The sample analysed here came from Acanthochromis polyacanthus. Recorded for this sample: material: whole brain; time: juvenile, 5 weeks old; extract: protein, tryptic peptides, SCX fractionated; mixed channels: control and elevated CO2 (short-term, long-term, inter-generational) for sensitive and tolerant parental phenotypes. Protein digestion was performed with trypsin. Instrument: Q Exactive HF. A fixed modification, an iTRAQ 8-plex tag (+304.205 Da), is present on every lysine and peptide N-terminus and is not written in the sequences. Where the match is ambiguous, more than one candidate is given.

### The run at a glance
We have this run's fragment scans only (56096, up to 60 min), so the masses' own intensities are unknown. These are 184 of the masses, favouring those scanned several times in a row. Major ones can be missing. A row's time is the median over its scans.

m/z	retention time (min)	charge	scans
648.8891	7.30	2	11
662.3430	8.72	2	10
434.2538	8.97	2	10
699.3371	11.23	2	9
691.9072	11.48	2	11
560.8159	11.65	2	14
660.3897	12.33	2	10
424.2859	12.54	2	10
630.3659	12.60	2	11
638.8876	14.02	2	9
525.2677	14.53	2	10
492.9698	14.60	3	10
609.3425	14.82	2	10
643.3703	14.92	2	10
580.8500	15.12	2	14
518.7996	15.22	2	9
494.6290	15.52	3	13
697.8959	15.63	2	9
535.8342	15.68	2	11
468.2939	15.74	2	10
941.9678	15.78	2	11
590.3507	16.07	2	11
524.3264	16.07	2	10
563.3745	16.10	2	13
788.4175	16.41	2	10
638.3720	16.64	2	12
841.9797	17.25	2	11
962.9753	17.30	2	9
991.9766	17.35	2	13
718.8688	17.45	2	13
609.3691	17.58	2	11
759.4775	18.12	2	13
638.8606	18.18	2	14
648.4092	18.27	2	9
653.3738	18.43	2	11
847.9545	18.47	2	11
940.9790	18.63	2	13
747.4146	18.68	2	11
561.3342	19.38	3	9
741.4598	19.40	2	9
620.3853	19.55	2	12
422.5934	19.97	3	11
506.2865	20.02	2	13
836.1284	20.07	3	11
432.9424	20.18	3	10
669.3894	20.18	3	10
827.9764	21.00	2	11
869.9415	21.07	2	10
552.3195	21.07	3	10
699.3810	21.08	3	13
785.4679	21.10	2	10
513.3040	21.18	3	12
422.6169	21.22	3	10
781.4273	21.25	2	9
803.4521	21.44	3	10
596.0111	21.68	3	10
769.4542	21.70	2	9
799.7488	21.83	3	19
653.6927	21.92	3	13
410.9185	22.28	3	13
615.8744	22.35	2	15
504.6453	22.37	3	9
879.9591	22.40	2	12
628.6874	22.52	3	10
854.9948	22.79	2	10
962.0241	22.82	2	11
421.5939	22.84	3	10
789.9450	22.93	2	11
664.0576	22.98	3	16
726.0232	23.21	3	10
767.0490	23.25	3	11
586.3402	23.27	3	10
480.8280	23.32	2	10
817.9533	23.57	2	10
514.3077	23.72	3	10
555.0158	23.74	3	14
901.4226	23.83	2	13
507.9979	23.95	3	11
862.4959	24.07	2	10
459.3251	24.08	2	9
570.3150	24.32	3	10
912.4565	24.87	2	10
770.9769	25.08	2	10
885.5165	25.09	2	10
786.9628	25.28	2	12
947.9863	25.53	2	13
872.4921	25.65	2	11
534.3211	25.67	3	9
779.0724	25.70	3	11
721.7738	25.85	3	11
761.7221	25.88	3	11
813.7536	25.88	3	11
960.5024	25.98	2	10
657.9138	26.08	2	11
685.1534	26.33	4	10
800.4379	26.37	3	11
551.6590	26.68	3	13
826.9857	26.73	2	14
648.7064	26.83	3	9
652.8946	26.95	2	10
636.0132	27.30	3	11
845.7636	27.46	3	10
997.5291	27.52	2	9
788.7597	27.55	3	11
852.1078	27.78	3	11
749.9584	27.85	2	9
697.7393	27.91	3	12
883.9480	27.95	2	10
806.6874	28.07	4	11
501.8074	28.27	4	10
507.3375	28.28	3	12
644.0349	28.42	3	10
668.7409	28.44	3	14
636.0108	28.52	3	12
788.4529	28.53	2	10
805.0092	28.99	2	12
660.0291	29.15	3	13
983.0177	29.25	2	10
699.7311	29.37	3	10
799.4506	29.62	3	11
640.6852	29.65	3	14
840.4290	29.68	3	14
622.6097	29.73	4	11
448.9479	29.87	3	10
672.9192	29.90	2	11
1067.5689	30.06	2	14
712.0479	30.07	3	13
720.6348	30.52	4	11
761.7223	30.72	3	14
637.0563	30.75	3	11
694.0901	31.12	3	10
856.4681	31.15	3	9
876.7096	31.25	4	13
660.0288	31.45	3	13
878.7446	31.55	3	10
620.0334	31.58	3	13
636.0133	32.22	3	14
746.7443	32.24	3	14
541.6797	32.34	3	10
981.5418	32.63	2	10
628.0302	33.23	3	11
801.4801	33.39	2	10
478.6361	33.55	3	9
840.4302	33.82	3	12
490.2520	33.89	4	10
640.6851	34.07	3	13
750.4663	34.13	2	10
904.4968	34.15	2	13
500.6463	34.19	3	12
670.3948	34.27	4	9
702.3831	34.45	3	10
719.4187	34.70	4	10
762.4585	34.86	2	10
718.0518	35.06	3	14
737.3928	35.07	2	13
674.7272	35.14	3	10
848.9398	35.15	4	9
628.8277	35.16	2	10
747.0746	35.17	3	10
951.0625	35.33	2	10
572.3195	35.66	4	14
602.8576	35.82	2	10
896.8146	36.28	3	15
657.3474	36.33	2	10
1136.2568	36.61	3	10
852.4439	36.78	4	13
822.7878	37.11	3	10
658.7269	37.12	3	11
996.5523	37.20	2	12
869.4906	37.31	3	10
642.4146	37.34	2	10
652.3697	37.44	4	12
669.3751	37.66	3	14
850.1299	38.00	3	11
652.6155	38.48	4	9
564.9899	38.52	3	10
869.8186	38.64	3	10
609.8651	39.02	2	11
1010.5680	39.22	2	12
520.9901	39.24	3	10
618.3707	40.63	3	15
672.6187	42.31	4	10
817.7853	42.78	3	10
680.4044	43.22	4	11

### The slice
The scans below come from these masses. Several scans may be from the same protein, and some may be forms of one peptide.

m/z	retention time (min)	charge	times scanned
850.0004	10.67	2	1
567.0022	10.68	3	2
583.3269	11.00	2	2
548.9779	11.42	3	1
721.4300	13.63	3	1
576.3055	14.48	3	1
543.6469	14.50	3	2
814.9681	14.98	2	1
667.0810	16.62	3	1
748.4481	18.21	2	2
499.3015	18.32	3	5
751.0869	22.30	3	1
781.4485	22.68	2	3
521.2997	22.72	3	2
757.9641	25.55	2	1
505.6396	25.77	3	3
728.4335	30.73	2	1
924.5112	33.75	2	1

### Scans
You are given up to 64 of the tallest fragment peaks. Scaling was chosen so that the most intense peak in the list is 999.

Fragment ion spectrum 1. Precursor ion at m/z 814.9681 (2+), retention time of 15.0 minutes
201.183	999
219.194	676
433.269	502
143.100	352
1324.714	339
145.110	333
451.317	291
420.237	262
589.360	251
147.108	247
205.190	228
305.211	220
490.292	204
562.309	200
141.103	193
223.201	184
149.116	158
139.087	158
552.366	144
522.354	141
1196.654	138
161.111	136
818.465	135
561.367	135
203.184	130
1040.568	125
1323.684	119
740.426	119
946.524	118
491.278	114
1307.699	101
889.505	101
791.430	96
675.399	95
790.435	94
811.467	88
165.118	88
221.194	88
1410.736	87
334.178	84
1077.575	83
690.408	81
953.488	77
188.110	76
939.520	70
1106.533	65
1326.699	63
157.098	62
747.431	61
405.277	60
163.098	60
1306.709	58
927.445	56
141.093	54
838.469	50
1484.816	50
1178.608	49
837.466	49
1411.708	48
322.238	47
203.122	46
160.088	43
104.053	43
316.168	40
Peaks accounted for: 104.05 -> M immonium, 305.21 -> tag ion, 405.28 -> a1, 433.27 -> b1, 451.32 -> y1, 490.29 -> b2, 552.37 -> y2, 561.37 -> a3, 589.36 -> b3, 690.41 -> b4, 740.43 -> y4, 747.43 -> b5, 811.47 -> y5, 818.47 -> b6, 889.51 -> b7, 939.52 -> y7, 946.52 -> b8, 1040.57 -> y8, 1077.58 -> b9, 1178.61 -> b10, 1196.65 -> y10
Leading candidate: QGVTGAAGMTK (confidence 99%)

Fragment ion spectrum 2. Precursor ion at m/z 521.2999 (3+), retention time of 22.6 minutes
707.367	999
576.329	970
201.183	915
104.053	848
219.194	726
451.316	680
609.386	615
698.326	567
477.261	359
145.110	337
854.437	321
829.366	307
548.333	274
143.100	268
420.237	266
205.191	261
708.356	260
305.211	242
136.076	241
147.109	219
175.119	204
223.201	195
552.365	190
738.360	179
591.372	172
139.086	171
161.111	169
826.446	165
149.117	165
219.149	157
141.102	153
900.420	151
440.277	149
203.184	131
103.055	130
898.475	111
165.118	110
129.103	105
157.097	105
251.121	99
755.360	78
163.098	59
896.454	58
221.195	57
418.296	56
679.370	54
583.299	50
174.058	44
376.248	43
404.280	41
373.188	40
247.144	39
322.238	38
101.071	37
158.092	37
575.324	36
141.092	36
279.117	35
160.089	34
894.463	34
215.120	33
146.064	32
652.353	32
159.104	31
Peaks accounted for: 104.05 -> M immonium, 129.10 -> int. GV-CO, 157.10 -> int. GV, 219.15 -> int. FV-CO, 247.14 -> int. FV, 251.12 -> int. MF-CO, 279.12 -> int. MF, 305.21 -> tag ion, 420.24 -> b1, 451.32 -> y1, 477.26 -> b2, 548.33 -> a3, 552.37 -> y2, 576.33 -> b3, 591.37 -> y3-H2O, 609.39 -> y3, 679.37 -> a4, 707.37 -> b4, 826.45 -> a5, 854.44 -> b5
Leading candidate: DGVMFVGTK (confidence 99%)

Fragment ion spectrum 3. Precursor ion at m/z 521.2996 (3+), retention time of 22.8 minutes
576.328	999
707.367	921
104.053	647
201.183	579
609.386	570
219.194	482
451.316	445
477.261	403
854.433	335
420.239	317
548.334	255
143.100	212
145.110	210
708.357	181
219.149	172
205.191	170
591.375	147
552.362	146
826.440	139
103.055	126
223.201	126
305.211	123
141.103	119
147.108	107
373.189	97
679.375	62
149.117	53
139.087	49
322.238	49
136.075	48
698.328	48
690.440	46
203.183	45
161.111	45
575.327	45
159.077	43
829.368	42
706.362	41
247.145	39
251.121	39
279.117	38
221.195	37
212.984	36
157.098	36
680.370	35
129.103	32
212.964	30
Same precursor as scan 2 and at about the same time. Shared peaks include scan 2's b1, b2, b3, b4, b5, y1, y2 and y3.
Peaks accounted for: 104.05 -> M immonium, 129.10 -> int. GV-CO, 157.10 -> int. GV, 159.08 -> int. GT, 219.15 -> int. FV-CO, 247.15 -> int. FV, 251.12 -> int. MF-CO, 279.12 -> int. MF, 305.21 -> tag ion, 420.24 -> b1, 451.32 -> y1, 477.26 -> b2, 548.33 -> a3, 552.36 -> y2, 576.33 -> b3, 591.38 -> y3-H2O, 609.39 -> y3, 679.38 -> a4, 690.44 -> y4-H2O, 707.37 -> b4, 826.44 -> a5, 854.43 -> b5
Leading candidate: DGVMFVGTK (confidence 99%)

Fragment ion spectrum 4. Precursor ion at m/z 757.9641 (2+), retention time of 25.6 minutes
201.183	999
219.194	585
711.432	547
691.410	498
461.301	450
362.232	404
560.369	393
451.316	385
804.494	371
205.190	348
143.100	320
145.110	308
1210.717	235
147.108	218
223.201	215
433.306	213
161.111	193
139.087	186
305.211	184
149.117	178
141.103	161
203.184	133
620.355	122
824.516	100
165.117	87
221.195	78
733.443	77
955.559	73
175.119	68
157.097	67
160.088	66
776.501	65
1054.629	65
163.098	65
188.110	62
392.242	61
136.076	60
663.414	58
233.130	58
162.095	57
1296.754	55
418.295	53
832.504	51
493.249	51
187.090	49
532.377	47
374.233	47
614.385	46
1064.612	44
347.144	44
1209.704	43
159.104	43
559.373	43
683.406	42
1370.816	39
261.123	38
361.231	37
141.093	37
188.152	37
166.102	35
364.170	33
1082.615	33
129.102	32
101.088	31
Peaks accounted for: 136.08 -> Y immonium, 305.21 -> tag ion, 362.23 -> b1, 433.31 -> a2, 451.32 -> y1, 461.30 -> b2, 532.38 -> a3, 560.37 -> b3, 614.39 -> y2, 663.41 -> a4, 691.41 -> b4, 711.43 -> y3, 776.50 -> a5, 804.49 -> b5, 824.52 -> y4, 955.56 -> y5, 1054.63 -> y6, 1064.61 -> b7
Leading candidate: GVVMLPYK (confidence 99%)
Another precursor seems to contribute: SIDLVTMK, charge 2, m/z 757.95; its peaks: 620.36 -> b3, 683.41 -> y3, 733.44 -> b4, 832.50 -> b5

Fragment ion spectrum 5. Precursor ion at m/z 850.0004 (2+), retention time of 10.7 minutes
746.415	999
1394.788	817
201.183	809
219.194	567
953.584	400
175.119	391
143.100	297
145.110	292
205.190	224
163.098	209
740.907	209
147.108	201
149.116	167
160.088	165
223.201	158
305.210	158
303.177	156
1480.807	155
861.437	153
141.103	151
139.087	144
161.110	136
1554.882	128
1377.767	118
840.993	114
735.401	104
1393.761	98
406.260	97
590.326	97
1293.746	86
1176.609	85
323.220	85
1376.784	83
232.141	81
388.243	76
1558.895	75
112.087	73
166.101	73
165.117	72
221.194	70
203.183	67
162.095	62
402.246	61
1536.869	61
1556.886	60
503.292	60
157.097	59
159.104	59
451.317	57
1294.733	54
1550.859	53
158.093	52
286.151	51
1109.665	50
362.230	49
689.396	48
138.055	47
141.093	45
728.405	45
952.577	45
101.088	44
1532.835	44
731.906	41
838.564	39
Peaks accounted for: 112.09 -> R-NH3 immonium, 158.09 -> y1-NH3, 175.12 -> y1, 232.14 -> y2, 286.15 -> y3-NH3, 303.18 -> y3, 305.21 -> tag ion, 402.25 -> y4, 406.26 -> b1, 503.29 -> y5, 590.33 -> y6, 689.40 -> y7, 728.41 -> y8-H2O, 746.42 -> y8, 838.56 -> b2, 840.99 -> precursor-H2O++, 861.44 -> y9, 953.58 -> b3, 1109.67 -> b5, 1293.75 -> y10
Leading candidate: TKDGVSTVAGR (confidence 99%)

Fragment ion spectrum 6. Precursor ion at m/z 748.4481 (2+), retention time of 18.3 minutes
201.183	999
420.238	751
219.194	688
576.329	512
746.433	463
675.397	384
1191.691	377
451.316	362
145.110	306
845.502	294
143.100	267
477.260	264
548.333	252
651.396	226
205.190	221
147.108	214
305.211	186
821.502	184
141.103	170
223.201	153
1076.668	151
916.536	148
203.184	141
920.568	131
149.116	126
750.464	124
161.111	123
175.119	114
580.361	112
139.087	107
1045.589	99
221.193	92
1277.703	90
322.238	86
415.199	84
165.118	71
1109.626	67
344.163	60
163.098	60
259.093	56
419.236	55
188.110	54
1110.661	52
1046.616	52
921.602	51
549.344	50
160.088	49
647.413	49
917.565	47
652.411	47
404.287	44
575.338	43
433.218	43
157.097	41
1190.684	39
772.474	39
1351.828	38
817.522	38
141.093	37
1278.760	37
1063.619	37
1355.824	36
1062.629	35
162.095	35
Peaks accounted for: 157.10 -> int. GV, 305.21 -> tag ion, 420.24 -> b1, 451.32 -> y1, 477.26 -> b2, 548.33 -> a3, 576.33 -> b3, 580.36 -> y2, 651.40 -> y3, 675.40 -> b4, 746.43 -> b5, 750.46 -> y4, 821.50 -> y5, 845.50 -> b6, 916.54 -> b7, 920.57 -> y6, 1045.59 -> b8, 1076.67 -> y8
Leading candidate: DGVVAVAEK (confidence 99%)

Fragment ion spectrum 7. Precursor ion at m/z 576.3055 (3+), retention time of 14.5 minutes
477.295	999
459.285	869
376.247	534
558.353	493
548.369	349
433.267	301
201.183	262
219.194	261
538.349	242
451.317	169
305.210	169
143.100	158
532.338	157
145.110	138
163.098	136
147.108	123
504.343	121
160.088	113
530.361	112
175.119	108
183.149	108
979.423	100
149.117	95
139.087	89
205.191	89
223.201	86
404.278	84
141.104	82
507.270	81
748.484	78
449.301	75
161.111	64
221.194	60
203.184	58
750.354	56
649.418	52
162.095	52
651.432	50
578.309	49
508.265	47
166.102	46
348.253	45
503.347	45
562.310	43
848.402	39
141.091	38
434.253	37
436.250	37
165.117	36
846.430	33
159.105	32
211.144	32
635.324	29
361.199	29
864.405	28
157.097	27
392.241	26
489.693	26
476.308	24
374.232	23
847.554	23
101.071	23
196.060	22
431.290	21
Peaks accounted for: 305.21 -> tag ion, 392.24 -> b1, 451.32 -> y1, 507.27 -> b2, 538.35 -> y2, 578.31 -> b3, 635.32 -> b4, 651.43 -> y3, 748.48 -> y4, 750.35 -> b5, 864.41 -> b6, 979.42 -> b7
Leading candidate: SDAGDNDPISK (confidence 90%)

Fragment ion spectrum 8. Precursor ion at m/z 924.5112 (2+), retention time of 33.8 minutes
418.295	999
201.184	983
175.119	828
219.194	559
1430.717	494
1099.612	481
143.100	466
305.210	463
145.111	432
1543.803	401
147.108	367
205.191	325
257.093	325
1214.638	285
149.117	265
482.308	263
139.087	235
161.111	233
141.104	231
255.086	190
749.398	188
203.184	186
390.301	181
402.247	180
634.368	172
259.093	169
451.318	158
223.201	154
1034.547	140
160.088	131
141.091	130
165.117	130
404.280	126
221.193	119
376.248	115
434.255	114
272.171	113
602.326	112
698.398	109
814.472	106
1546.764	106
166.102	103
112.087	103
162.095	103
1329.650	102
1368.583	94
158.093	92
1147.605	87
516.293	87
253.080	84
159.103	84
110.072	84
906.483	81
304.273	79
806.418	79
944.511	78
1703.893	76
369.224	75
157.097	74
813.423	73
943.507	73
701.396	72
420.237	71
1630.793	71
Peaks accounted for: 112.09 -> R-NH3 immonium, 158.09 -> y1-NH3, 175.12 -> y1, 305.21 -> tag ion, 390.30 -> a1, 402.25 -> y3, 418.30 -> b1, 602.33 -> y5, 634.37 -> b3, 701.40 -> y6, 749.40 -> b4, 806.42 -> b5, 814.47 -> y7, 943.51 -> y8, 944.51 -> y8 isotope, 1034.55 -> b7, 1099.61 -> y10, 1147.61 -> b8, 1214.64 -> y11, 1329.65 -> y12, 1430.72 -> y13, 1543.80 -> b12-NH3
Leading candidate: ITDDGVELVAENLR (confidence 90%)

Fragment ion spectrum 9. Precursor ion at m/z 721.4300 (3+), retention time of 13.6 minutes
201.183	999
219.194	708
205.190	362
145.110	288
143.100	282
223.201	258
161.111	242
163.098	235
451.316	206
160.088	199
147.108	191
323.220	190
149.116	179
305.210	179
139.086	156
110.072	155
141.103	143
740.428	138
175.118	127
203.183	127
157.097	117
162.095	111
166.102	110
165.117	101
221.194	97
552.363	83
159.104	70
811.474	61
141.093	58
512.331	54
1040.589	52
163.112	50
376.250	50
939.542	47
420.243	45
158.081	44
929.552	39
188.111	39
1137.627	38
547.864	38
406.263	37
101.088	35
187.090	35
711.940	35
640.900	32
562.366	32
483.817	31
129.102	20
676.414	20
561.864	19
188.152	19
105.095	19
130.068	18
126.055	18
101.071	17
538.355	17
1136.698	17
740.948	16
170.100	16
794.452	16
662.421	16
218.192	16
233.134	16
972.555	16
Compared with scan 1, this peptide measures about 533.35 Da heavier. The peaks in common include that scan's y1, y2, y4, y5, y7 and y8.
Peaks accounted for: 101.07 -> Q immonium, 406.26 -> b1, 451.32 -> y1, 483.82 -> b3++, 512.33 -> b4++, 552.36 -> y2, 561.86 -> b5++, 640.90 -> b7++, 676.41 -> b8++, 711.94 -> b9++, 740.43 -> y4, 794.45 -> y5-NH3, 811.47 -> y5, 939.54 -> y7, 1040.59 -> y8
Leading candidate: TKQGVTGAAGMTK (confidence 90%)

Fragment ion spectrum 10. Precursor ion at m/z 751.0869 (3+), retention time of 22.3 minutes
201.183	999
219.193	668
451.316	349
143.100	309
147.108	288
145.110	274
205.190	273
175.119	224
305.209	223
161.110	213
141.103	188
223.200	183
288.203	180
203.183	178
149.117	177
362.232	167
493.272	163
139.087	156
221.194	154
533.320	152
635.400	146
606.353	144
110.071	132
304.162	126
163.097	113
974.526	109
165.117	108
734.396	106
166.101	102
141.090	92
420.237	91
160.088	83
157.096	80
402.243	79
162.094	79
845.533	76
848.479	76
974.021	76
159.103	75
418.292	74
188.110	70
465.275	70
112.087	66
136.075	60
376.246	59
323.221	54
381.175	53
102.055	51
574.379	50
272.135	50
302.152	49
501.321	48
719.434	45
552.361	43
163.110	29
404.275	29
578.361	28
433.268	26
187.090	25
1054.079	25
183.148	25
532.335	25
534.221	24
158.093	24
Peaks accounted for: 102.06 -> E immonium, 112.09 -> R-NH3 immonium, 305.21 -> tag ion, 362.23 -> b1, 451.32 -> y1, 465.28 -> a2, 493.27 -> b2, 501.32 -> y6++, 578.36 -> a3, 606.35 -> b3, 635.40 -> y3, 719.43 -> b4, 845.53 -> y5, 848.48 -> b5
Leading candidate: GMIIETEGDRPLPSK (confidence 99%)

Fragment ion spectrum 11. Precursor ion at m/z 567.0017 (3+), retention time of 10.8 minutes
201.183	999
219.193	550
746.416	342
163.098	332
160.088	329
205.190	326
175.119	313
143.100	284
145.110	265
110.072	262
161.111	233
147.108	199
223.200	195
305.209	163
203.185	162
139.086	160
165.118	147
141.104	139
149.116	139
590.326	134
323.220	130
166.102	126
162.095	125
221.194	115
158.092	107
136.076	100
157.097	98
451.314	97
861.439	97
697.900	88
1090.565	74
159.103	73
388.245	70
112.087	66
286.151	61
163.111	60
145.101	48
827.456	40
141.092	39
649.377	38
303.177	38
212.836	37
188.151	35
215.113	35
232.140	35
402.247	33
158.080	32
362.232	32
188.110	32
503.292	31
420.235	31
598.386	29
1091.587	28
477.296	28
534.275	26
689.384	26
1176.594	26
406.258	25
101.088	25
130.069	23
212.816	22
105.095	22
Same neutral mass as scan 5, at another charge and at about the same time. The peaks in common include scan 5's y2, y3, y4, y5, y6, y7, y8 and y9.
Peaks accounted for: 112.09 -> R-NH3 immonium, 158.09 -> y1-NH3, 175.12 -> y1, 215.11 -> y2-NH3, 232.14 -> y2, 286.15 -> y3-NH3, 303.18 -> y3, 402.25 -> y4, 406.26 -> b1, 477.30 -> b3++, 503.29 -> y5, 590.33 -> y6, 649.38 -> b7++, 689.38 -> y7, 746.42 -> y8, 861.44 -> y9
Leading candidate: TKDGVSTVAGR (confidence 99%)

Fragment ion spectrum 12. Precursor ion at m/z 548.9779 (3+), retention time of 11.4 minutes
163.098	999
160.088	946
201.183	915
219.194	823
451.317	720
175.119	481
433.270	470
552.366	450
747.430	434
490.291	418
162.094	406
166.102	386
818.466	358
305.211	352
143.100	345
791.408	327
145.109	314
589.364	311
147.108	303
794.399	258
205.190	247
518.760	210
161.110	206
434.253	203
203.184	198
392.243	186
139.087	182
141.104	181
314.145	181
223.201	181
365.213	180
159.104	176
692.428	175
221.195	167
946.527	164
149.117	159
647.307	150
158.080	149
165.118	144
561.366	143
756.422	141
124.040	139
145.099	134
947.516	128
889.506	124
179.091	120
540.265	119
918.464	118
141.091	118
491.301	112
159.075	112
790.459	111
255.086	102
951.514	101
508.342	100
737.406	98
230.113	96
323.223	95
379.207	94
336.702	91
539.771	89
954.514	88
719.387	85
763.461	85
Compared with scan 1, this peptide measures about 15.99 Da heavier. Recurring here: scan 1's b2, b3, b5, b6, b7, b8, y1 and y2. Moved by the same mass: that scan's y4 to 756.42.
Peaks accounted for: 230.11 -> int. TGA, 305.21 -> tag ion, 433.27 -> b1, 451.32 -> y1, 490.29 -> b2, 552.37 -> y2, 561.37 -> a3, 589.36 -> b3, 692.43 -> y4-CH4SO, 747.43 -> b5, 756.42 -> y4, 763.46 -> y5-CH4SO, 818.47 -> b6, 889.51 -> b7, 946.53 -> b8
Leading candidate: QGVTGAAGM[+15.9949]TK (confidence 99%)

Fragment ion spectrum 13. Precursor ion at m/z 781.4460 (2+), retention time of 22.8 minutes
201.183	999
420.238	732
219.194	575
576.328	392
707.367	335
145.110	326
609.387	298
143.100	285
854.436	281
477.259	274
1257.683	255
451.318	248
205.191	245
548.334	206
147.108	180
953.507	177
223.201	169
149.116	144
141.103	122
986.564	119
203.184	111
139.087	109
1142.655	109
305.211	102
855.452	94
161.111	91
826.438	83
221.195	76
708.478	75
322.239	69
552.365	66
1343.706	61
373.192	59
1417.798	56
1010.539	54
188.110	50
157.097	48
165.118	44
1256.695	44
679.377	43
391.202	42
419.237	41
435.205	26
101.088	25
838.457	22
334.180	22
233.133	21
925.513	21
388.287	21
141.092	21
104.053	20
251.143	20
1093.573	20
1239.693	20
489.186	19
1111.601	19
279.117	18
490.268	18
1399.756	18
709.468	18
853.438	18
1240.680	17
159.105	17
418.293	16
The same neutral mass as scan 2, at another charge and at about the same time. Shared peaks include that scan's b1, b2, b3, b4, b5, y1, y2 and y3.
Peaks accounted for: 104.05 -> M immonium, 157.10 -> int. GV, 279.12 -> int. MF, 305.21 -> tag ion, 420.24 -> b1, 435.21 -> int. GVMF, 451.32 -> y1, 477.26 -> b2, 548.33 -> a3, 552.37 -> y2, 576.33 -> b3, 609.39 -> y3, 679.38 -> a4, 707.37 -> b4, 826.44 -> a5, 854.44 -> b5, 925.51 -> a6, 953.51 -> b6, 986.56 -> y6, 1010.54 -> b7, 1093.57 -> b8-H2O, 1142.66 -> y8
Leading candidate: DGVMFVGTK (confidence 99%)

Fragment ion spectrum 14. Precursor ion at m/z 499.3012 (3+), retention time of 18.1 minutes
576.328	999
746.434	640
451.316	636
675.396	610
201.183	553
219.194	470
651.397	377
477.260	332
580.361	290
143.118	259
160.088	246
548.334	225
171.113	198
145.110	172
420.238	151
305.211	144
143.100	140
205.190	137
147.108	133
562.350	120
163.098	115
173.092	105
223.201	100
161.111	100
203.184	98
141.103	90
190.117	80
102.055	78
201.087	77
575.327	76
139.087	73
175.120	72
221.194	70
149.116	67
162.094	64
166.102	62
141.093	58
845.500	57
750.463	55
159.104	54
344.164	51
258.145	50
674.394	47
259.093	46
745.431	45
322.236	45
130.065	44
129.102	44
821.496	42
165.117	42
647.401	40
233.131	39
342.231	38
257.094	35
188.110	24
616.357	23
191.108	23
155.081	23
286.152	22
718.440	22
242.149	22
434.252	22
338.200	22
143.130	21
The same neutral mass as scan 6, in a different charge state and at about the same time. Recurring here: scan 6's b4, b5, b6, y1, y2, y3, y4 and y5.
Peaks accounted for: 102.06 -> E immonium, 143.12 -> int. VA-CO, 171.11 -> int. VA, 173.09 -> int. AE-CO, 201.09 -> int. AE, 242.15 -> int. AVA, 305.21 -> tag ion, 420.24 -> b1, 451.32 -> y1, 477.26 -> b2, 548.33 -> a3, 562.35 -> y2-H2O, 576.33 -> b3, 580.36 -> y2, 647.40 -> a4, 651.40 -> y3, 675.40 -> b4, 718.44 -> a5, 746.43 -> b5, 750.46 -> y4, 821.50 -> y5, 845.50 -> b6
Leading candidate: DGVVAVAEK (confidence 99%)

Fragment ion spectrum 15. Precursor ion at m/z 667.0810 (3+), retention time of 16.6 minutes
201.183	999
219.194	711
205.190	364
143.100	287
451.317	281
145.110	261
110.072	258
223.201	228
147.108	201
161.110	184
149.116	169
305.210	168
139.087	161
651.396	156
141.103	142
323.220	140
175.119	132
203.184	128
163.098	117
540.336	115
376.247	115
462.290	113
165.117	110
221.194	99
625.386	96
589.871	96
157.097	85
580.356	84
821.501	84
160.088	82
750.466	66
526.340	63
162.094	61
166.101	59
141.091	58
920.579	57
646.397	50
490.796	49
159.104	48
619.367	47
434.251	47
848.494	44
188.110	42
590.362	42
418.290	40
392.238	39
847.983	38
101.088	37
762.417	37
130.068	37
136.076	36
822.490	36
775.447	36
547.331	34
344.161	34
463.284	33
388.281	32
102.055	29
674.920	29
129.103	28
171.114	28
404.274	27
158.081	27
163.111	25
Against scan 14, the neutral mass is about 503.34 Da heavier. Shared peaks include scan 14's y1, y2, y3, y4 and y5.
Peaks accounted for: 102.06 -> E immonium, 305.21 -> tag ion, 376.25 -> b1, 451.32 -> y1, 462.29 -> b3++, 490.80 -> b4++, 540.34 -> b5++, 580.36 -> y2, 589.87 -> b6++, 625.39 -> b7++, 651.40 -> y3, 674.92 -> b8++, 750.47 -> y4, 821.50 -> y5, 920.58 -> y6
Leading candidate: AKDGVVAVAEK (confidence 99%)

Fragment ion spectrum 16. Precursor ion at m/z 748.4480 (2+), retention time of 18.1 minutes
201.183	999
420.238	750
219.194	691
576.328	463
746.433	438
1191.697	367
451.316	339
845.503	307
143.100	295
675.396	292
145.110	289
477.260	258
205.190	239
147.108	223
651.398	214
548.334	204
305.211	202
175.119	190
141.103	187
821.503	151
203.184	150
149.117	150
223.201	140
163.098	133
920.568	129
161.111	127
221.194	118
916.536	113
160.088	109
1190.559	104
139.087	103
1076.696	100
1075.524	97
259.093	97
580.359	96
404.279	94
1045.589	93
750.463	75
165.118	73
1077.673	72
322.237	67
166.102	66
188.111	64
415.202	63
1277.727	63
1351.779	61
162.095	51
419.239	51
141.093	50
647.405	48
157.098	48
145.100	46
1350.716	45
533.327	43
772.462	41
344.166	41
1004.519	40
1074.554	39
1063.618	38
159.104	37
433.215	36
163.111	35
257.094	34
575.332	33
Same precursor as scan 6 and at about the same time. The peaks in common include scan 6's b7, b8, y1, y2, y3, y4, y5 and y6.
Peaks accounted for: 305.21 -> tag ion, 420.24 -> b1, 451.32 -> y1, 477.26 -> b2, 548.33 -> a3, 576.33 -> b3, 580.36 -> y2, 647.41 -> a4, 651.40 -> y3, 675.40 -> b4, 746.43 -> b5, 750.46 -> y4, 821.50 -> y5, 845.50 -> b6, 916.54 -> b7, 920.57 -> y6, 1045.59 -> b8
Leading candidate: DGVVAVAEK (confidence 99%)

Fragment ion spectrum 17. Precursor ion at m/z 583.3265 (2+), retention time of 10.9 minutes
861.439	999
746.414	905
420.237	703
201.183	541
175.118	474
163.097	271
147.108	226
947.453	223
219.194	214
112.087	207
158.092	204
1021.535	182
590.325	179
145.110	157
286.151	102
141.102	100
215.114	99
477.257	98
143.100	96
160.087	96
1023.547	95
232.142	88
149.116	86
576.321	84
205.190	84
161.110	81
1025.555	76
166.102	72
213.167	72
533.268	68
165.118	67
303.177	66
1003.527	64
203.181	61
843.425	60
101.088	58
Against scan 11, this peptide measures about 533.34 Da lighter. The peaks in common include that scan's y1, y2, y3, y6 and y8.
Peaks accounted for: 112.09 -> R-NH3 immonium, 158.09 -> y1-NH3, 175.12 -> y1, 215.11 -> y2-NH3, 232.14 -> y2, 286.15 -> y3-NH3, 303.18 -> y3, 420.24 -> b1, 477.26 -> b2, 576.32 -> b3, 590.33 -> y6, 746.41 -> y8
Leading candidate: DGVSTVAGR (confidence 99%)

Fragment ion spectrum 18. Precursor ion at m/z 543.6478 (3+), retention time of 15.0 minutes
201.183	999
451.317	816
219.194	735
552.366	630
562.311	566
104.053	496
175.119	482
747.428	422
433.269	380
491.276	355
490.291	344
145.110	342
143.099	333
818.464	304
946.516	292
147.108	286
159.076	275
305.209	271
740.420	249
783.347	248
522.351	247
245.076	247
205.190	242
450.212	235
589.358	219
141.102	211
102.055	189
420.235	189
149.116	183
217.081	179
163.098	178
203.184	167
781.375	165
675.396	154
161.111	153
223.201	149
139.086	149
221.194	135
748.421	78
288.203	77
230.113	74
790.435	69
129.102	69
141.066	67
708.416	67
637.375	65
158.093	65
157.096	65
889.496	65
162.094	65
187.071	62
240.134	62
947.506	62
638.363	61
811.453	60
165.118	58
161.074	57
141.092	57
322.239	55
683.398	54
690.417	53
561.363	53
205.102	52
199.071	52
Same neutral mass as scan 1, at another charge and at about the same time. Recurring here: that scan's b5, b6, b7, b8, y1, y2, y4 and y5.
Peaks accounted for: 104.05 -> M immonium, 230.11 -> int. TGA, 305.21 -> tag ion, 433.27 -> b1, 451.32 -> y1, 490.29 -> b2, 552.37 -> y2, 561.36 -> a3, 589.36 -> b3, 683.40 -> y3, 690.42 -> b4, 740.42 -> y4, 747.43 -> b5, 811.45 -> y5, 818.46 -> b6, 889.50 -> b7, 946.52 -> b8
Leading candidate: QGVTGAAGMTK (confidence 99%)
Another precursor seems to contribute: DAAINEADAK, charge 3, m/z 542.63; its peaks: 491.28 -> b2, 522.35 -> y2, 562.31 -> b3, 637.38 -> y3, 675.40 -> b4, 708.42 -> y4

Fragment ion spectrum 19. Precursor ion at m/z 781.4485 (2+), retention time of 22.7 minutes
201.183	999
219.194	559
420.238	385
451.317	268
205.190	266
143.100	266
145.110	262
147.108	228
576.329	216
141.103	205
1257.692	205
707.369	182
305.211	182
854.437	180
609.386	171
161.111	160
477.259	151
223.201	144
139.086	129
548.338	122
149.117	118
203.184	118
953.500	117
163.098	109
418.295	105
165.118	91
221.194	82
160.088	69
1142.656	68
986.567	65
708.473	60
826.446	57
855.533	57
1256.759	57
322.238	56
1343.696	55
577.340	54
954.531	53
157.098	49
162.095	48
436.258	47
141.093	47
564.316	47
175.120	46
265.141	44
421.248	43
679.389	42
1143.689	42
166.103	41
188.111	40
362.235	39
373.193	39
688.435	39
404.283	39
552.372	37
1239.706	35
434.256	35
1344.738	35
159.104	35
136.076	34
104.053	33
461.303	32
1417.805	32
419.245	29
The same neutral mass as scan 2, in a different charge state and at about the same time. The peaks in common include scan 2's b1, b2, b3, b4, b5, y1, y2 and y3.
Peaks accounted for: 104.05 -> M immonium, 305.21 -> tag ion, 420.24 -> b1, 451.32 -> y1, 477.26 -> b2, 548.34 -> a3, 552.37 -> y2, 576.33 -> b3, 609.39 -> y3, 707.37 -> b4, 826.45 -> a5, 854.44 -> b5, 855.53 -> y5, 953.50 -> b6, 986.57 -> y6, 1142.66 -> y8
Leading candidate: DGVMFVGTK (confidence 99%)

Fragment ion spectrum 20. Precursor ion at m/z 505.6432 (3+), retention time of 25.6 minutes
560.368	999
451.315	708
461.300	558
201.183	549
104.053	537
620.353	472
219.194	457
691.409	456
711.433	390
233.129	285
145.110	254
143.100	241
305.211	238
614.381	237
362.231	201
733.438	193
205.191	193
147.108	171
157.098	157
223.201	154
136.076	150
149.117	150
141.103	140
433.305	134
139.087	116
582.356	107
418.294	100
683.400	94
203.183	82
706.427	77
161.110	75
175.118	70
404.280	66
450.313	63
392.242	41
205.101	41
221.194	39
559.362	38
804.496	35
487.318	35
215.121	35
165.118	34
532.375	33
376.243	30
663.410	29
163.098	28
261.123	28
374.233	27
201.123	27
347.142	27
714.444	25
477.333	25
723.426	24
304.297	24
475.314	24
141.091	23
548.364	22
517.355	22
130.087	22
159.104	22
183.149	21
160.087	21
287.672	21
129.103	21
Same neutral mass as scan 4, at another charge and at about the same time. Recurring here: scan 4's b1, b2, b3, b4, b5, y1, y2 and y3.
Peaks accounted for: 104.05 -> M immonium, 136.08 -> Y immonium, 233.13 -> int. PY-CO, 261.12 -> int. PY, 305.21 -> tag ion, 362.23 -> b1, 433.31 -> a2, 451.32 -> y1, 461.30 -> b2, 532.38 -> a3, 560.37 -> b3, 614.38 -> y2, 663.41 -> a4, 691.41 -> b4, 711.43 -> y3, 804.50 -> b5
Leading candidate: GVVMLPYK (confidence 99%)

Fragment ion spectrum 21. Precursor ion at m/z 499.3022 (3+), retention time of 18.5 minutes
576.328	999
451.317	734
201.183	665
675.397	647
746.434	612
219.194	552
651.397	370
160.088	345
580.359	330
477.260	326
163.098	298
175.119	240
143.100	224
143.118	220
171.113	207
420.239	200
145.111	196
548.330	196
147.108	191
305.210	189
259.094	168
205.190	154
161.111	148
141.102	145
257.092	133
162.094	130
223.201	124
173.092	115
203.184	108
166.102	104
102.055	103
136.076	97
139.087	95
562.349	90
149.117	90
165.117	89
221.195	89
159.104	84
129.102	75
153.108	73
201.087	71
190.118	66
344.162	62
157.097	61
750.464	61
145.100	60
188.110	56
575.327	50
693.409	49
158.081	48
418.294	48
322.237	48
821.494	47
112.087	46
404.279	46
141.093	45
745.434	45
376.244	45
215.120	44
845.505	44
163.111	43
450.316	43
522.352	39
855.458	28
Same precursor as scan 14 and at about the same time. Shared peaks include that scan's b3, b4, b5, b6, y1, y2, y3 and y4.
Peaks accounted for: 102.06 -> E immonium, 129.10 -> int. GV-CO, 143.12 -> int. VA-CO, 157.10 -> int. GV, 171.11 -> int. VA, 173.09 -> int. AE-CO, 201.09 -> int. AE, 305.21 -> tag ion, 420.24 -> b1, 451.32 -> y1, 477.26 -> b2, 548.33 -> a3, 562.35 -> y2-H2O, 576.33 -> b3, 580.36 -> y2, 651.40 -> y3, 675.40 -> b4, 746.43 -> b5, 750.46 -> y4, 845.51 -> b6
Leading candidate: DGVVAVAEK (confidence 99%)

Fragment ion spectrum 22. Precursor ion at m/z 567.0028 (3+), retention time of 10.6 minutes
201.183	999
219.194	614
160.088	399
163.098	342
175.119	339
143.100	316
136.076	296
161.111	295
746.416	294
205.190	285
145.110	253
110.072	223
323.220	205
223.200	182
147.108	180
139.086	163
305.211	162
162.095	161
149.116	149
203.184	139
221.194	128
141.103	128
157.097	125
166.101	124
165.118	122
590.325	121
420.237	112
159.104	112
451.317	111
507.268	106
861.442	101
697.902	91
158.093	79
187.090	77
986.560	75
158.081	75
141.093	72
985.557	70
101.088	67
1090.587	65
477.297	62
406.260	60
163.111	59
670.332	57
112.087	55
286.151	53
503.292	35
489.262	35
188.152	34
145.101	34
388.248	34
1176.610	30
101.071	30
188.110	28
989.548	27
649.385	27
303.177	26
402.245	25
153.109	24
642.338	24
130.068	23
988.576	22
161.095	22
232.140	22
The same neutral mass as scan 5, at another charge and at about the same time. The peaks in common include that scan's y1, y2, y3, y4, y5, y6, y8 and y9.
Peaks accounted for: 112.09 -> R-NH3 immonium, 158.09 -> y1-NH3, 175.12 -> y1, 232.14 -> y2, 286.15 -> y3-NH3, 303.18 -> y3, 305.21 -> tag ion, 402.25 -> y4, 406.26 -> b1, 477.30 -> b3++, 503.29 -> y5, 590.33 -> y6, 649.39 -> b7++, 746.42 -> y8, 861.44 -> y9
Leading candidate: TKDGVSTVAGR (confidence 90%)

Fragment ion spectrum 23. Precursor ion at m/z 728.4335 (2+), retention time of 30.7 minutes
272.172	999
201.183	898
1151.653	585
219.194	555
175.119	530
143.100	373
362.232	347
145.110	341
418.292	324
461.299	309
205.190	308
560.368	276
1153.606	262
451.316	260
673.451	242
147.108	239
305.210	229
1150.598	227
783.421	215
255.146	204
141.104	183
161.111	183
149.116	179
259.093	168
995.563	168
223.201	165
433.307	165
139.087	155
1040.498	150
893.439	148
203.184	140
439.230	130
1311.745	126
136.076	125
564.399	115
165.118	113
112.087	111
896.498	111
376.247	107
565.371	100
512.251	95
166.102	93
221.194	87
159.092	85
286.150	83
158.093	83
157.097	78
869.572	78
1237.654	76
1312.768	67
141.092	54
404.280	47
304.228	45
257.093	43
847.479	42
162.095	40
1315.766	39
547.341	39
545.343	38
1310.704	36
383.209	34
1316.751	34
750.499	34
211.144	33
Peaks accounted for: 112.09 -> R-NH3 immonium, 158.09 -> y1-NH3, 159.09 -> W immonium, 175.12 -> y1, 255.15 -> y2-NH3, 272.17 -> y2, 305.21 -> tag ion, 362.23 -> b1, 383.21 -> y3-H2O, 433.31 -> a2, 461.30 -> b2, 512.25 -> int. PVWE, 560.37 -> b3, 673.45 -> b4, 783.42 -> y6, 869.57 -> b6, 896.50 -> y7, 995.56 -> y8
Leading candidate: GVVLPVWEPR (confidence 99%)

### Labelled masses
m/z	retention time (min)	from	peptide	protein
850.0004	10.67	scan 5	TKDGVSTVAGR	Synuclein alpha (A0A3Q1FHS4)
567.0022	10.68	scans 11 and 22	TKDGVSTVAGR	Synuclein alpha (A0A3Q1FHS4)
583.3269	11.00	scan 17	DGVSTVAGR	Synuclein alpha (A0A3Q1FHS4)
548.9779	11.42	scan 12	QGVTGAAGM[+15.9949]TK	Synuclein alpha (A0A3Q1FHS4)
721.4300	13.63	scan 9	TKQGVTGAAGMTK	Synuclein alpha (A0A3Q1FHS4)
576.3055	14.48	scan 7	SDAGDNDPISK	Solute carrier family 8 member 1b (A0A3Q1GDR3)
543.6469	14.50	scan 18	QGVTGAAGMTK	Synuclein alpha (A0A3Q1FHS4)
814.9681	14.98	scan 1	QGVTGAAGMTK	Synuclein alpha (A0A3Q1FHS4)
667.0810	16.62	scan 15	AKDGVVAVAEK	Synuclein alpha (A0A3Q1FHS4)
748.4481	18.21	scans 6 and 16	DGVVAVAEK	Synuclein alpha (A0A3Q1FHS4)
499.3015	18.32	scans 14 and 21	DGVVAVAEK	Synuclein alpha (A0A3Q1FHS4)
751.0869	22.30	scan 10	GMIIETEGDRPLPSK	Solute carrier family 8 member 1b (A0A3Q1GDR3)
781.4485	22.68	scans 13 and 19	DGVMFVGTK	Synuclein alpha (A0A3Q1FHS4)
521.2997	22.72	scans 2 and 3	DGVMFVGTK	Synuclein alpha (A0A3Q1FHS4)
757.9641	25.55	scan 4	GVVMLPYK	Solute carrier family 8 member 1b (A0A3Q1GDR3)
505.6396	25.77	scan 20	GVVMLPYK	Solute carrier family 8 member 1b (A0A3Q1GDR3)
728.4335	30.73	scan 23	GVVLPVWEPR	Solute carrier family 8 member 1b (A0A3Q1GDR3)
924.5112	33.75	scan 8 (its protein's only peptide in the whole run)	ITDDGVELVAENLR	F-box and leucine-rich repeat protein 16 (A0A3Q1FJ37) (rests on one peptide)

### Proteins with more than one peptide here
- Scans 1, 2, 3, 5, 6, 9, 11, 12, 13, 14, 15, 16, 17, 18, 19, 21 and 22: 7 peptides of Synuclein alpha (A0A3Q1FHS4). These scans cover residues 11-54 of its 127 residues.
- Scans 4, 7, 10, 20 and 23: 4 peptides of Solute carrier family 8 member 1b (A0A3Q1GDR3). These scans cover residues 63-72, 278-292, 404-414 and 576-583 of its 611 residues.